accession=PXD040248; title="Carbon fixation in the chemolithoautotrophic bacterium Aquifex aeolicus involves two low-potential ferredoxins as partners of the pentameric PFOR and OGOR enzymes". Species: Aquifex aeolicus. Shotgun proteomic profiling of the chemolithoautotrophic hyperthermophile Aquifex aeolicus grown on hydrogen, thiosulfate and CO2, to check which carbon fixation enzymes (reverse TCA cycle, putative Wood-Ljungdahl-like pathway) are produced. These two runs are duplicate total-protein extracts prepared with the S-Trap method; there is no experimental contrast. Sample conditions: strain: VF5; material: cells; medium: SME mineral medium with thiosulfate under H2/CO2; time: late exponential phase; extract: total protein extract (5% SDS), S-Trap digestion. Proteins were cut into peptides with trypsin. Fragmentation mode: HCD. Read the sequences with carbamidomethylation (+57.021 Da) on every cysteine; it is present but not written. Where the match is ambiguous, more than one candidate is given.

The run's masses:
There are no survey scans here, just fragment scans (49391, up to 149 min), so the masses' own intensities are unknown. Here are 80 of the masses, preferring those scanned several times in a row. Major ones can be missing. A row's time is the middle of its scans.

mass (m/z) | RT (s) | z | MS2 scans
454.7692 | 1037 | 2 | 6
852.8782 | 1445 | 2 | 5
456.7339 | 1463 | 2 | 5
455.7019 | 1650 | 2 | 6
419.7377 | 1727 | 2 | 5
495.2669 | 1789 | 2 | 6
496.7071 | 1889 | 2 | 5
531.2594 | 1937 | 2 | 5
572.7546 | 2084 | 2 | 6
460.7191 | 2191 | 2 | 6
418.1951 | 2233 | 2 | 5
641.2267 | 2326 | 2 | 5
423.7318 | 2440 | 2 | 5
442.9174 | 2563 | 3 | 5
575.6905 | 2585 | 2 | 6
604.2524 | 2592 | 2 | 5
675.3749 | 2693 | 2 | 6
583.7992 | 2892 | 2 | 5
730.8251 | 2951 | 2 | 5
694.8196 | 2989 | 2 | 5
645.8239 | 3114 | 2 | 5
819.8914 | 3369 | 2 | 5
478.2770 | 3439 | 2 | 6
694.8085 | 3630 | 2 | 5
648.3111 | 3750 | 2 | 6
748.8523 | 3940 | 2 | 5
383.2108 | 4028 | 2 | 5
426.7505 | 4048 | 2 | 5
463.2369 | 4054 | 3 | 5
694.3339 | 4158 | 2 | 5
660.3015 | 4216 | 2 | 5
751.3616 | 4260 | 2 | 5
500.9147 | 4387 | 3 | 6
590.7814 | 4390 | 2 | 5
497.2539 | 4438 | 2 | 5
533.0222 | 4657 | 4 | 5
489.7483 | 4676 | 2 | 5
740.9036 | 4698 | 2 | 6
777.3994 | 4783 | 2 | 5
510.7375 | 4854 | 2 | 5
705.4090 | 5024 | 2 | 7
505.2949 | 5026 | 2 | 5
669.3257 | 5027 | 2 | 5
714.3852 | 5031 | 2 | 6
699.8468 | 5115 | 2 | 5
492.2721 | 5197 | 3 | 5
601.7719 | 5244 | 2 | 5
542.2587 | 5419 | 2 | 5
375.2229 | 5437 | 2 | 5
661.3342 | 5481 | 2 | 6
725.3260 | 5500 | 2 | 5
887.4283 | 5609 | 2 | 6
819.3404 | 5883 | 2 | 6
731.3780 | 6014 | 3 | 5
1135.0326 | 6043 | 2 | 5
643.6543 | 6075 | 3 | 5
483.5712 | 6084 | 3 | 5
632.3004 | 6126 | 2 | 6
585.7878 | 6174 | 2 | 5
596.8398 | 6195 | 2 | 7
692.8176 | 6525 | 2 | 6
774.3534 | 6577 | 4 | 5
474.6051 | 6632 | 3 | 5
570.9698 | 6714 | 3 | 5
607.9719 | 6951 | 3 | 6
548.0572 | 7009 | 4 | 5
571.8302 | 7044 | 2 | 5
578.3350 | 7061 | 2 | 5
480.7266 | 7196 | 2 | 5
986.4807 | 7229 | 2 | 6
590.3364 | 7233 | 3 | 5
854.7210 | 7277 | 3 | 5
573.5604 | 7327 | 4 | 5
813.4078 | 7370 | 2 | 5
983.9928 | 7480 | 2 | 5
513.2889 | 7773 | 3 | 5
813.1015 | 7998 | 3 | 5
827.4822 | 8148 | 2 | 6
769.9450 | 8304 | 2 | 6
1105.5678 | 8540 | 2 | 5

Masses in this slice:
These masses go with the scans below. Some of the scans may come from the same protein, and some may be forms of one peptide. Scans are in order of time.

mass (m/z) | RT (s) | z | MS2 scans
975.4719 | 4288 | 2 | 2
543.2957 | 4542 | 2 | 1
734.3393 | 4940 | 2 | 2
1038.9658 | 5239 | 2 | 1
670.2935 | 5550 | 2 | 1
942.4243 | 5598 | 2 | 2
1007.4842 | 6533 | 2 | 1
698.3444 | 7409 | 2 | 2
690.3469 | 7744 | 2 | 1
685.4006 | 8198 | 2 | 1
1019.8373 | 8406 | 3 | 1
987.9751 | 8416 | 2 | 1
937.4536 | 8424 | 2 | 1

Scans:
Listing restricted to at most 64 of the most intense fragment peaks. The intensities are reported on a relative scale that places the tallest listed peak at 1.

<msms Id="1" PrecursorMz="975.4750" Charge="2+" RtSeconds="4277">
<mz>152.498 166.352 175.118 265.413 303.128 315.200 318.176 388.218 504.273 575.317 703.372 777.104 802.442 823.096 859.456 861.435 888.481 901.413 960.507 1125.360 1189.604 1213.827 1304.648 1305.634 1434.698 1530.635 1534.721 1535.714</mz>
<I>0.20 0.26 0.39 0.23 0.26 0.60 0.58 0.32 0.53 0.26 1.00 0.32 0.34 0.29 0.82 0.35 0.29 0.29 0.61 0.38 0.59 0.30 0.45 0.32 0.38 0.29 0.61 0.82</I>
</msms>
Peptide call: SSAGLTEDTQTGVGAASVGNK
How sure: very strong, 99%
Not ruled out: none
Source protein: Uncharacterized protein aq_aa17 (aq_aa17, O66408)
Peak labels:
- 703.37: y8
- 859.46: y10
- 1535.71: y16 iso1
- 960.51: y11
- 1534.72: y16
- 1189.60: y13
- 318.18: y3
- 504.27: y5
- 1304.65: y14
- 802.44: y9
- 303.13: b4
- 575.32: y6

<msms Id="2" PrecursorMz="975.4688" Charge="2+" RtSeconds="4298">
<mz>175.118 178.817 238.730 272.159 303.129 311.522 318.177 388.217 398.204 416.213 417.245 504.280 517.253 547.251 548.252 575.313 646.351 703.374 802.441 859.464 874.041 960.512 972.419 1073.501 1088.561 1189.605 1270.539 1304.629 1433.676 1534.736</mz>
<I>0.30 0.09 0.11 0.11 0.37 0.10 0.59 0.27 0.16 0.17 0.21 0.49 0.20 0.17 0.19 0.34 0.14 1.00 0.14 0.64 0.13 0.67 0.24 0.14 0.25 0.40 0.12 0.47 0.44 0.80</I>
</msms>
Same precursor as scan 1 and at about the same time. Recurring here: scan 1's y6, y8, y9, y10, y11, y13, y14 and y16.
Peptide call: SSAGLTEDTQTGVGAASVGNK
How sure: strong, 90%
Not ruled out: none
Source protein: Uncharacterized protein aq_aa17 (aq_aa17, O66408)
Peak labels:
- 703.37: y8
- 1534.74: y16
- 960.51: y11
- 859.46: y10
- 318.18: y3
- 504.28: y5
- 1304.63: y14
- 1433.68: y15
- 1189.61: y13
- 303.13: b4
- 575.31: y6
- 388.22: a5
- 1088.56: y12
- 972.42: b10-H2O
- 417.25: y4
- 517.25: b6
- 416.21: b5
- 398.20: b5-H2O
- 646.35: y7
- 802.44: y9
- 272.16: internal GLT

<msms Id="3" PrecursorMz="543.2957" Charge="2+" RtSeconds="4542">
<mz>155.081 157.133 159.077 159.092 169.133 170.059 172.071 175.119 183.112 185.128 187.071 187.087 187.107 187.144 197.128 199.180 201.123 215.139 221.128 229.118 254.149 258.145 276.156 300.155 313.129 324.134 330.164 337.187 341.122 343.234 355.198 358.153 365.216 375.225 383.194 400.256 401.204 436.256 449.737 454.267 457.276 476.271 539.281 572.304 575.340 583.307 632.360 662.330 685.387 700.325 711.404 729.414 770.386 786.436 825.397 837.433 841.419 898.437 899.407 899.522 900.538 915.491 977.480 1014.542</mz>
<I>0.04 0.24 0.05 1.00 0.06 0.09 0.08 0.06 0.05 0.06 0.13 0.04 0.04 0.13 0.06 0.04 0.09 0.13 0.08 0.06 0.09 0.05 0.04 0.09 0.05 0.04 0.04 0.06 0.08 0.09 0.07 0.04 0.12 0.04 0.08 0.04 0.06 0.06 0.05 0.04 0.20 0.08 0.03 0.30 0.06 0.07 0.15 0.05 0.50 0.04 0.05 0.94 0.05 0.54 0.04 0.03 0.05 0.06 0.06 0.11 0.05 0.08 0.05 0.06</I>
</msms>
Peptide call: ADLTLDGGPVK
How sure: very strong, 99%
Not ruled out: none
Source protein: Uncharacterized protein aq_aa17 (aq_aa17, O66408)
Peak labels:
- 786.44: y8
- 685.39: y7
- 572.30: y6
- 457.28: y5
- 187.07: b2
- 899.52: y9
- 254.15: internal GPV
- 300.16: b3
- 343.23: y3
- 383.19: b4-H2O
- 401.20: b4
- 1014.54: y10
- 159.08: a2
- 330.16: internal DLT
- 400.26: y4

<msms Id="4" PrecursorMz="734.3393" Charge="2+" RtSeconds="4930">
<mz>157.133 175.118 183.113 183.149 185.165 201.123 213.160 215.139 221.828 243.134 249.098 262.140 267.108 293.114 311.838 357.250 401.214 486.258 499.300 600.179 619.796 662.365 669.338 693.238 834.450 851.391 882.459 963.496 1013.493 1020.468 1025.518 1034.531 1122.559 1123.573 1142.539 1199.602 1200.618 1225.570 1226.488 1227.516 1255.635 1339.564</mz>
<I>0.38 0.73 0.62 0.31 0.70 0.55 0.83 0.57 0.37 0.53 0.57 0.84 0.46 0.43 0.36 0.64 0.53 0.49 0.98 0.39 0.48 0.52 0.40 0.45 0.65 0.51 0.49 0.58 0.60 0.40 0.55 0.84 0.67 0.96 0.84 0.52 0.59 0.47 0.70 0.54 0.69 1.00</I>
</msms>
Peptide call: KLEDMSLEEMDK
How sure: strong, 90%
Not ruled out: none
Source protein: Nucleoside triphosphate pyrophosphohydrolase (aq_342, O66673)
Peak labels:
- 1339.56: y11
- 262.14: y2
- 1226.49: y10
- 851.39: y7
- 486.26: b4
Probable co-eluting peptide: AAYEAETAYPNIR (2+, m/z 734.86): y1 175.12, y4 499.30, y5 662.37, y7 834.45, y8 963.50, y9 1034.53

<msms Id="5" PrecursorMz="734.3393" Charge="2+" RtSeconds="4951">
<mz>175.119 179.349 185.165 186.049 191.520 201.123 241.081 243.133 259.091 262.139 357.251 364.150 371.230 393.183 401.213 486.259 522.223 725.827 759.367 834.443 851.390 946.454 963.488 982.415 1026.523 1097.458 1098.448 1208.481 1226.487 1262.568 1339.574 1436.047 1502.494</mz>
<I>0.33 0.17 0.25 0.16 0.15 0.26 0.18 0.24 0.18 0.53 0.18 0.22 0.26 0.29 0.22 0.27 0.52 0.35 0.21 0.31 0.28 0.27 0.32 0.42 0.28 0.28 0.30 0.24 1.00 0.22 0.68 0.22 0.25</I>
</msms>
Same precursor as scan 4 and at about the same time. Recurring here: that scan's b4, y2, y7, y10 and y11.
Peptide call: KLEDMSLEEMDK
How sure: very strong, 99%
Not ruled out: none
Source protein: Nucleoside triphosphate pyrophosphohydrolase (aq_342, O66673)
Peak labels:
- 1226.49: y10
- 1339.57: y11
- 262.14: y2
- 522.22: y4
- 982.42: y8
- 725.83: parent-NH3 2+
- 393.18: y3
- 1097.46: y9
- 851.39: y7
- 486.26: b4
- 946.45: b8
- 371.23: b3
- 201.12: internal SL
- 1208.48: y10-H2O
- 243.13: internal LE
- 241.08: internal EE-H2O
- 259.09: internal EE

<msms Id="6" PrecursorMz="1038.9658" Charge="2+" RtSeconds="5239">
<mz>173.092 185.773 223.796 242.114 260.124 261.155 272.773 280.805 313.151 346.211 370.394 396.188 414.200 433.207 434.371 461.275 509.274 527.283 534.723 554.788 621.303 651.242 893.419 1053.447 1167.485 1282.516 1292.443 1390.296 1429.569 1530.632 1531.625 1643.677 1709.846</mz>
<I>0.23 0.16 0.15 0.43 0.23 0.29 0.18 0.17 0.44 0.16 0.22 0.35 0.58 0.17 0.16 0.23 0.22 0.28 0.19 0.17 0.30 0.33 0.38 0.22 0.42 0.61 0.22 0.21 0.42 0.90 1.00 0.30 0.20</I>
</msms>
Peptide call: TASATITFDNCGNTCSLNK with an M+2 precursor
How sure: very strong, 99%
Not ruled out: none
Source protein: Uncharacterized protein aq_aa17 (aq_aa17, O66408)
Peak labels:
- 1531.63: y13 iso1
- 1530.63: y13
- 1282.52: y11
- 414.20: b5-H2O
- 313.15: b4-H2O
- 242.11: b3-H2O
- 1167.49: y10
- 893.42: y8
- 621.30: y5
- 261.16: y2
- 527.28: b6-H2O
- 260.12: b3
- 173.09: b2
- 461.28: y4
- 1053.45: y9

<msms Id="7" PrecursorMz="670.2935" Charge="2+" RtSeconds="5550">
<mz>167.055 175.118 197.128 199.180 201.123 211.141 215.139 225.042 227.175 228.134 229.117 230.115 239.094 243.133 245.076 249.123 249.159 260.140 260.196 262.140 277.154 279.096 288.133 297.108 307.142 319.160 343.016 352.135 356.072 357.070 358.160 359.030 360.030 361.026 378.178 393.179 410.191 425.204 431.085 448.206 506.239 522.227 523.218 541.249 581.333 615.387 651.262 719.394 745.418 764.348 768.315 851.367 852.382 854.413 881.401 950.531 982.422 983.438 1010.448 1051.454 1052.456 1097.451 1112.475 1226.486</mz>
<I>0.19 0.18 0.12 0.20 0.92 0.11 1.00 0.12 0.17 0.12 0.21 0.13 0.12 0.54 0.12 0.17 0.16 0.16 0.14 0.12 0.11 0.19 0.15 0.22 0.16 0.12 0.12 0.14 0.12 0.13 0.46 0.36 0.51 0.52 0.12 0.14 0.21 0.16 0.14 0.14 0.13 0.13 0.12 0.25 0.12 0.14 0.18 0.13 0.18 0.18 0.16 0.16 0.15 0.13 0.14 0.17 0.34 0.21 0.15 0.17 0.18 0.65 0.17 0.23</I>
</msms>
Relative to scan 4, this peptide measures about 128.09 Da lighter. Shared peaks include that scan's y2 and y10. Shifted by that mass: scan 4's b4 to 358.16 (b3 here).
Peptide call: LEDMSLEEMDK
How sure: very strong, 99%
Not ruled out: none
Source protein: Nucleoside triphosphate pyrophosphohydrolase (aq_342, O66673)
Peak labels:
- 215.14: a2
- 1097.45: y9
- 243.13: b2
- 358.16: b3
- 982.42: y8
- 1226.49: y10
- 764.35: y6
- 651.26: y5
- 851.37: y7
- 393.18: y3
- 522.23: y4
- 262.14: y2

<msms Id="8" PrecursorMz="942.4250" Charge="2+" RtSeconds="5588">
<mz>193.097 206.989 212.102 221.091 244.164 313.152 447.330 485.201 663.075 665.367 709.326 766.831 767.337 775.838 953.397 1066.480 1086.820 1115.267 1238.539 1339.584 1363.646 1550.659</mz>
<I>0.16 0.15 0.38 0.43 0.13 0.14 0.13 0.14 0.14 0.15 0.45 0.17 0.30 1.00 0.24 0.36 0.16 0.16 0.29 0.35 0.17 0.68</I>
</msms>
Peptide call: GYIPNTGDIEDGNNNYK
How sure: strong, 90%
Not ruled out: none
Source protein: Uncharacterized protein aq_aa17 (aq_aa17, O66408)
Peak labels:
- 775.84: y14 2+
- 1550.66: y14
- 709.33: y6
- 221.09: b2
- 212.10: internal PN
- 1066.48: y9
- 1339.58: y12
- 767.34: y14-NH3 2+
- 1238.54: y11
- 953.40: y8
- 766.83: y14-H2O 2+
- 193.10: a2
- 313.15: internal PNT
- 485.20: internal PNTGD

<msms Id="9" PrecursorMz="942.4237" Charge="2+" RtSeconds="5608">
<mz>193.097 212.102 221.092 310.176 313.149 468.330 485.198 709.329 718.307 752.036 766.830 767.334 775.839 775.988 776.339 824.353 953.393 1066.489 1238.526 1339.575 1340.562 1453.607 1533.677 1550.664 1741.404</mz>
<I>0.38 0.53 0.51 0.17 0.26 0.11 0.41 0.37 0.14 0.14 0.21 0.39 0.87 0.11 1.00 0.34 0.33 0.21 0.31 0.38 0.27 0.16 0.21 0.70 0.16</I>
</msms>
The same precursor as scan 8 and at about the same time. The peaks in common include scan 8's b2, y6, y8, y9, y11, y12, y14 and y14 2+.
Peptide call: GYIPNTGDIEDGNNNYK
How sure: very strong, 99%
Not ruled out: none
Source protein: Uncharacterized protein aq_aa17 (aq_aa17, O66408)
Peak labels:
- 776.34: y14 2+ iso1
- 775.84: y14 2+
- 1550.66: y14
- 212.10: internal PN
- 221.09: b2
- 485.20: internal PNTGD
- 767.33: y14-NH3 2+
- 1339.58: y12
- 193.10: a2
- 709.33: y6
- 824.35: y7
- 953.39: y8
- 1238.53: y11
- 313.15: internal PNT
- 766.83: y14-H2O 2+
- 1066.49: y9
- 310.18: y2
- 1453.61: y13
- 718.31: y13-H2O 2+

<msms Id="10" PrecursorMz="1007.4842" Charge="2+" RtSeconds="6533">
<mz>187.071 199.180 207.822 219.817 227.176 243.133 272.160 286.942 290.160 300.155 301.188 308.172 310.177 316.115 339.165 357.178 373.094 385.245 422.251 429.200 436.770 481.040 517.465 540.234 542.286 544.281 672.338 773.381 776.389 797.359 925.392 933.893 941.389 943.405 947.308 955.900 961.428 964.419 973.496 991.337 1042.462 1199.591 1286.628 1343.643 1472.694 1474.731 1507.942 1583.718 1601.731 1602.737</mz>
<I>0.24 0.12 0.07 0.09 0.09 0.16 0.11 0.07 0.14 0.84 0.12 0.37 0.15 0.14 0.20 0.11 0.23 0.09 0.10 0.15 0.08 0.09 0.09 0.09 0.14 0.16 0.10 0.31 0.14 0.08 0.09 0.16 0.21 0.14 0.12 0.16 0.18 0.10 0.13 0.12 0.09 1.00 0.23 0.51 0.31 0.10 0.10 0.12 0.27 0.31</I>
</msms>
Peptide call: GEIIEEGSPETVTQAYYK
How sure: very strong, 99%
Not ruled out: none
Source protein: ABC transporter (abcT4, O67181)
Peak labels:
- 1199.59: y10
- 300.16: b3
- 1343.64: y12
- 1602.74: y14 iso1
- 773.38: y6
- 1472.69: y13
- 1601.73: y14
- 187.07: b2
- 1286.63: y11
- 243.13: internal EI
- 544.28: y4
- 310.18: y2
- 429.20: internal IEEG
- 316.12: internal EEG
- 542.29: b5
- 973.50: y8
- 199.18: internal II-CO
- 1583.72: y14-H2O
- 272.16: a3
- 672.34: y5
- 227.18: internal II
- 797.36: b8-H2O

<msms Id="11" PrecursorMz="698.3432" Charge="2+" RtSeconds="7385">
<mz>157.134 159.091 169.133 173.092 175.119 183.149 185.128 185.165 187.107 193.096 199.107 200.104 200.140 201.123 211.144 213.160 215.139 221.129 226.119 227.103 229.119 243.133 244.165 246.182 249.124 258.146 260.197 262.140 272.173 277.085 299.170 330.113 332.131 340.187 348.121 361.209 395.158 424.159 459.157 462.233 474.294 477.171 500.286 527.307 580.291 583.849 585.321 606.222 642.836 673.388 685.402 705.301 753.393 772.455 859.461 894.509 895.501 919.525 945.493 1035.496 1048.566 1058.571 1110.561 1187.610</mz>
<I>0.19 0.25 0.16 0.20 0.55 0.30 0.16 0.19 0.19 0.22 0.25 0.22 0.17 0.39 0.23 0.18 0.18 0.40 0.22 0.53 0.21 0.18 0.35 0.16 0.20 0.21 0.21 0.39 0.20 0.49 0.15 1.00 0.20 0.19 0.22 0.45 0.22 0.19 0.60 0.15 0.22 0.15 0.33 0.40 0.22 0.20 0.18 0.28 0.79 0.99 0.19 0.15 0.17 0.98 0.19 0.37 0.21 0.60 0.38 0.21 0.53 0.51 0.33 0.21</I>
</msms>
Peptide call: EAM[+15.9949]EFVAQIVDK
How sure: very strong, 99%
Not ruled out: none
Source protein: Uncharacterized protein aq_328 (aq_328, O66665)
Peak labels:
- 330.11: b3-H2O
- 673.39: y6
- 772.46: y7
- 919.53: y8
- 459.16: b4-H2O
- 1048.57: y9
- 361.21: y3
- 262.14: y2
- 606.22: b5-H2O
- 348.12: b3
- 474.29: y4
- 173.09: a2
- 585.32: y5-NH3
- 477.17: b4
- 299.17: internal VAQ

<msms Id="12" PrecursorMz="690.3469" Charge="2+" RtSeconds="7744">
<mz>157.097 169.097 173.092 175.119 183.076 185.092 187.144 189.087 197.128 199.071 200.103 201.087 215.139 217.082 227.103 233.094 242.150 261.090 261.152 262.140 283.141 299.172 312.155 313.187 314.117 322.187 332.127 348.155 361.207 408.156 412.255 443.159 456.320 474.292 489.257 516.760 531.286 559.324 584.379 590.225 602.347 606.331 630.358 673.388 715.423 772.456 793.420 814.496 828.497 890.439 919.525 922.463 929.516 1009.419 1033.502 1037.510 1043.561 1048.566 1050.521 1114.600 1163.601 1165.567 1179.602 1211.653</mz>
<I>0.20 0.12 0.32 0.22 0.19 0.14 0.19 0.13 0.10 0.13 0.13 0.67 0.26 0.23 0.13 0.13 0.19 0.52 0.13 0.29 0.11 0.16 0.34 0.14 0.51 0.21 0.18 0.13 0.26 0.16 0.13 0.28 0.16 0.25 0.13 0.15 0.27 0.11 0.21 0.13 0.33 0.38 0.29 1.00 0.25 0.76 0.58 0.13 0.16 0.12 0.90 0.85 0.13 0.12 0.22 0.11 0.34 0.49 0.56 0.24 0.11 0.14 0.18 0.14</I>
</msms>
Relative to scan 11, this peptide measures about 15.99 Da lighter. The peaks in common include scan 11's y2, y3, y4, y6, y7, y8 and y9. Moved by the same mass: that scan's b3 to 332.13.
Peptide call: EAMEFVAQIVDK
How sure: very strong, 99%
Not ruled out: none
Source protein: Uncharacterized protein aq_328 (aq_328, O66665)
Peak labels:
- 673.39: y6
- 919.53: y8
- 772.46: y7
- 201.09: b2
- 314.12: b3-H2O
- 1048.57: y9
- 602.35: y5
- 173.09: a2
- 262.14: y2
- 443.16: b4-H2O
- 361.21: y3
- 474.29: y4
- 183.08: b2-H2O
- 1179.60: y10
- 332.13: b3
- 408.16: internal MEF
- 299.17: internal VAQ
- 313.19: internal AQI
- 590.23: b5-H2O
- 412.26: internal VAQI

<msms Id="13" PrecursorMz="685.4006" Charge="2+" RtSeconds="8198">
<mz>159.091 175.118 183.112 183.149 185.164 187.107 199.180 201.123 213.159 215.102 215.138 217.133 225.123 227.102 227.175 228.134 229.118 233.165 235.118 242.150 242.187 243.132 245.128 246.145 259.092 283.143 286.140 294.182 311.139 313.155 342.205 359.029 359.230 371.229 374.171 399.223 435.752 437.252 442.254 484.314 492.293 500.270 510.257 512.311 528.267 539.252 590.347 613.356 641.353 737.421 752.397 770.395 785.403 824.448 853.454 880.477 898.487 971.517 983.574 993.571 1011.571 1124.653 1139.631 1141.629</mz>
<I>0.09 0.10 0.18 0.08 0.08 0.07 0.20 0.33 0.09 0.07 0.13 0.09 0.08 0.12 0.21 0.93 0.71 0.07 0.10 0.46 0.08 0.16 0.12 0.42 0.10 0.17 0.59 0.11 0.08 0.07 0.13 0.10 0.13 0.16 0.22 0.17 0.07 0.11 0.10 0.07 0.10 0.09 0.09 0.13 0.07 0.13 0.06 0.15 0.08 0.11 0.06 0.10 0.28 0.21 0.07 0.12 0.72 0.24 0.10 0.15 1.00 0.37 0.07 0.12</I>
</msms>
Peptide call: LKEELGDLLLQV
How sure: very strong, 99%
Not ruled out: none
Source protein: Nucleoside triphosphate pyrophosphohydrolase (aq_342, O66673)
Peak labels:
- 1011.57: b9
- 228.13: y2-H2O
- 898.49: b8
- 229.12: y2-NH3
- 286.14: internal LGD
- 246.15: y2
- 1124.65: b10
- 785.40: b7
- 399.22: internal LGDL
- 371.23: b3
- 613.36: b5
- 342.21: y3-NH3
- 359.23: y3
- 880.48: b8-H2O
- 983.57: a9
- 500.27: b4
- 242.19: b2

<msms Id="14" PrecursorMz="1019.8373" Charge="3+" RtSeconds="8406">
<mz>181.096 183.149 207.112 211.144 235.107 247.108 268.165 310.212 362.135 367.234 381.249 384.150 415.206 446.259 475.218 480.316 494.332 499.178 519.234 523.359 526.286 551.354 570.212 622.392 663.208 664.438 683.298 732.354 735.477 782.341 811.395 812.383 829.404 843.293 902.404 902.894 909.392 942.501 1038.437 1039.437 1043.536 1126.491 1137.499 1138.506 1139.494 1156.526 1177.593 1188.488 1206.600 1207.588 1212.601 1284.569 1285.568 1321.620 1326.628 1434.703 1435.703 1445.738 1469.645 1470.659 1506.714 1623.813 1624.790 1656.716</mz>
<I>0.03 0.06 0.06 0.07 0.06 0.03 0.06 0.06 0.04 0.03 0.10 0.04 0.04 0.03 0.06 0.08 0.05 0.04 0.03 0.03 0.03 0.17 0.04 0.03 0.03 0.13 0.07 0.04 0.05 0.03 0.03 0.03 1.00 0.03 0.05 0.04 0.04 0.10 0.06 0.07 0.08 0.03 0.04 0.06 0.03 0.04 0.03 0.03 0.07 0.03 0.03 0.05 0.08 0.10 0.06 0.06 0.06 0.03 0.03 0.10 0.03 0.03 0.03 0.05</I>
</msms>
Peptide call: no confident match

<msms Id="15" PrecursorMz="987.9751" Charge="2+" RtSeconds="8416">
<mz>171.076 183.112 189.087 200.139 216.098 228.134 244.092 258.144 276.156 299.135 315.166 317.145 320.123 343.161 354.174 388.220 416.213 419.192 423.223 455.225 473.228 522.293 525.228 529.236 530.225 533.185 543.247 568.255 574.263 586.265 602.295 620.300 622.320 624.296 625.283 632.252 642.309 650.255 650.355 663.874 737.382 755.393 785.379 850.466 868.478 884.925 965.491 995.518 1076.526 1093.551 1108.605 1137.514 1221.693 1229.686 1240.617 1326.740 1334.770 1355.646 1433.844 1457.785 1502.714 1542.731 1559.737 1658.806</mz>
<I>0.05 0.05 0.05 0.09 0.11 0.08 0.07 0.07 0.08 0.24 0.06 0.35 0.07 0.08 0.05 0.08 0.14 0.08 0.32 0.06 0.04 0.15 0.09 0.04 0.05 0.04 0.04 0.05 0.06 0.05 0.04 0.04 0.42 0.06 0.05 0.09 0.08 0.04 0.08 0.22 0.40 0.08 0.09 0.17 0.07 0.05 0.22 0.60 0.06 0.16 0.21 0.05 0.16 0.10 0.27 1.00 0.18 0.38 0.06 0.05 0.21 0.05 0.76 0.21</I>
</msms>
Peptide call: TSQVGFDFQDISQVFEK
How sure: very strong, 99%
Not ruled out: none
Source protein: Nucleoside triphosphate pyrophosphohydrolase (aq_342, O66673)
Peak labels:
- 1559.74: y13
- 737.38: y6
- 1355.65: y11
- 317.15: b3
- 423.22: y3
- 1240.62: y10
- 299.14: b3-H2O
- 965.49: y8
- 1502.71: y12
- 1658.81: y14
- 850.47: y7
- 1093.55: y9
- 522.29: y4
- 416.21: b4
- 216.10: internal SQ
- 200.14: internal QV-CO
- 276.16: y2
- 388.22: a4
- 650.36: y5
- 228.13: internal QV
- 419.19: internal VGFD
- 258.14: y2-H2O
- 320.12: internal GFD
- 244.09: internal QD
- 1076.53: y9-NH3
- 455.23: b5-H2O
- 315.17: internal SQV
- 189.09: b2
- 884.93: y15-H2O 2+
- 171.08: b2-H2O
- 620.30: b6
- 602.30: b6-H2O
Probable co-eluting peptide: EGINEVILLPLYPQYSK (2+, m/z 988.55): y5 622.32, b6 642.31, b7 755.39, y6 785.38, b8 868.48, y8 995.52, y9 1108.61, y10 1221.69, y11 1334.77, y12 1433.84

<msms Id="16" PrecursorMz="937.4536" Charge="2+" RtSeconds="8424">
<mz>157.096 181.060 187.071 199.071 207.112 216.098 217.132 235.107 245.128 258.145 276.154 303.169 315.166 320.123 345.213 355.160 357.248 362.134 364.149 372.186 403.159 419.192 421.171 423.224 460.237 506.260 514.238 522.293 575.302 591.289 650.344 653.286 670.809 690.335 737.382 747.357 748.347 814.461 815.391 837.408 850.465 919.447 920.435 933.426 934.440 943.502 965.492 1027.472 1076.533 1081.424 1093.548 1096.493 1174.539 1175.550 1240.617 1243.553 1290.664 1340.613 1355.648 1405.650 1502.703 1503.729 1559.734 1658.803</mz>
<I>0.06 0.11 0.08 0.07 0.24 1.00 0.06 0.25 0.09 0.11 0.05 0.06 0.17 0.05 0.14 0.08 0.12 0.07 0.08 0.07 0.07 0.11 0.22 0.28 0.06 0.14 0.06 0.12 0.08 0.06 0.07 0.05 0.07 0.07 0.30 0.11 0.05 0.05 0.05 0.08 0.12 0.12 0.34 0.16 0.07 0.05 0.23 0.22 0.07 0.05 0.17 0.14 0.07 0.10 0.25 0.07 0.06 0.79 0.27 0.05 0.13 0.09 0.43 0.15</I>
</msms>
Against scan 15, this peptide measures about 101.04 Da lighter. The peaks in common include that scan's y7, y8, y9, y10, y11, y12, y13 and y14. Moved by the same mass: scan 15's b3 to 216.10 (b2 here), b4 to 315.17 (b3 here).
Peptide call: SQVGFDFQDISQVFEK
How sure: very strong, 99%
Not ruled out: none
Source protein: Nucleoside triphosphate pyrophosphohydrolase (aq_342, O66673)
Peak labels:
- 216.10: b2
- 1559.73: y13
- 737.38: y6
- 423.22: y3
- 1355.65: y11
- 1240.62: y10
- 965.49: y8
- 315.17: b3
- 1093.55: y9
- 1658.80: y14
- 1502.70: y12
- 850.47: y7
- 522.29: y4
- 258.15: y2-H2O
- 419.19: internal VGFD
- 355.16: b4-NH3
- 1076.53: y9-NH3
- 199.07: b2-NH3
- 372.19: b4
- 650.34: y5
- 157.10: internal VG
- 276.15: y2
- 320.12: internal GFD

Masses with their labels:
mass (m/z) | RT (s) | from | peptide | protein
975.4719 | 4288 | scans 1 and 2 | SSAGLTEDTQTGVGAASVGNK | aq_aa17
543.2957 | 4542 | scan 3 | ADLTLDGGPVK | aq_aa17
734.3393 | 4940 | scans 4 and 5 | KLEDMSLEEMDK | Nucleoside triphosphate pyrophosphohydrolase (O66673)
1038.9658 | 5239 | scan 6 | TASATITFDNCGNTCSLNK with an M+2 precursor | aq_aa17
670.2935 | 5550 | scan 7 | LEDMSLEEMDK | Nucleoside triphosphate pyrophosphohydrolase (O66673)
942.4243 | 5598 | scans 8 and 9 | GYIPNTGDIEDGNNNYK | aq_aa17
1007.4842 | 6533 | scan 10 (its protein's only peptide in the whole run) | GEIIEEGSPETVTQAYYK | abcT4 (rests on one peptide)
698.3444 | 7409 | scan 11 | EAM[+15.9949]EFVAQIVDK | aq_328
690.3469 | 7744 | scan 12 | EAMEFVAQIVDK | aq_328
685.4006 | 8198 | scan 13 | LKEELGDLLLQV | Nucleoside triphosphate pyrophosphohydrolase (O66673)
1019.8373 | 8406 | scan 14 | not assigned | -
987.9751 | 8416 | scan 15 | TSQVGFDFQDISQVFEK | Nucleoside triphosphate pyrophosphohydrolase (O66673)
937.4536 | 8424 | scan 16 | SQVGFDFQDISQVFEK | Nucleoside triphosphate pyrophosphohydrolase (O66673)

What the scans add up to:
- Scans 1, 2, 3, 6, 8 and 9: 4 peptides of Uncharacterized protein aq_aa17 (aq_aa17, O66408). These scans cover residues 59-79, 126-144 and 199-226 of its 348 residues.
- Scans 4, 5, 7, 13, 15 and 16: 5 peptides of Nucleoside triphosphate pyrophosphohydrolase (aq_342, O66673). These scans cover residues 56-67, 145-161 and 231-242 of its 257 residues.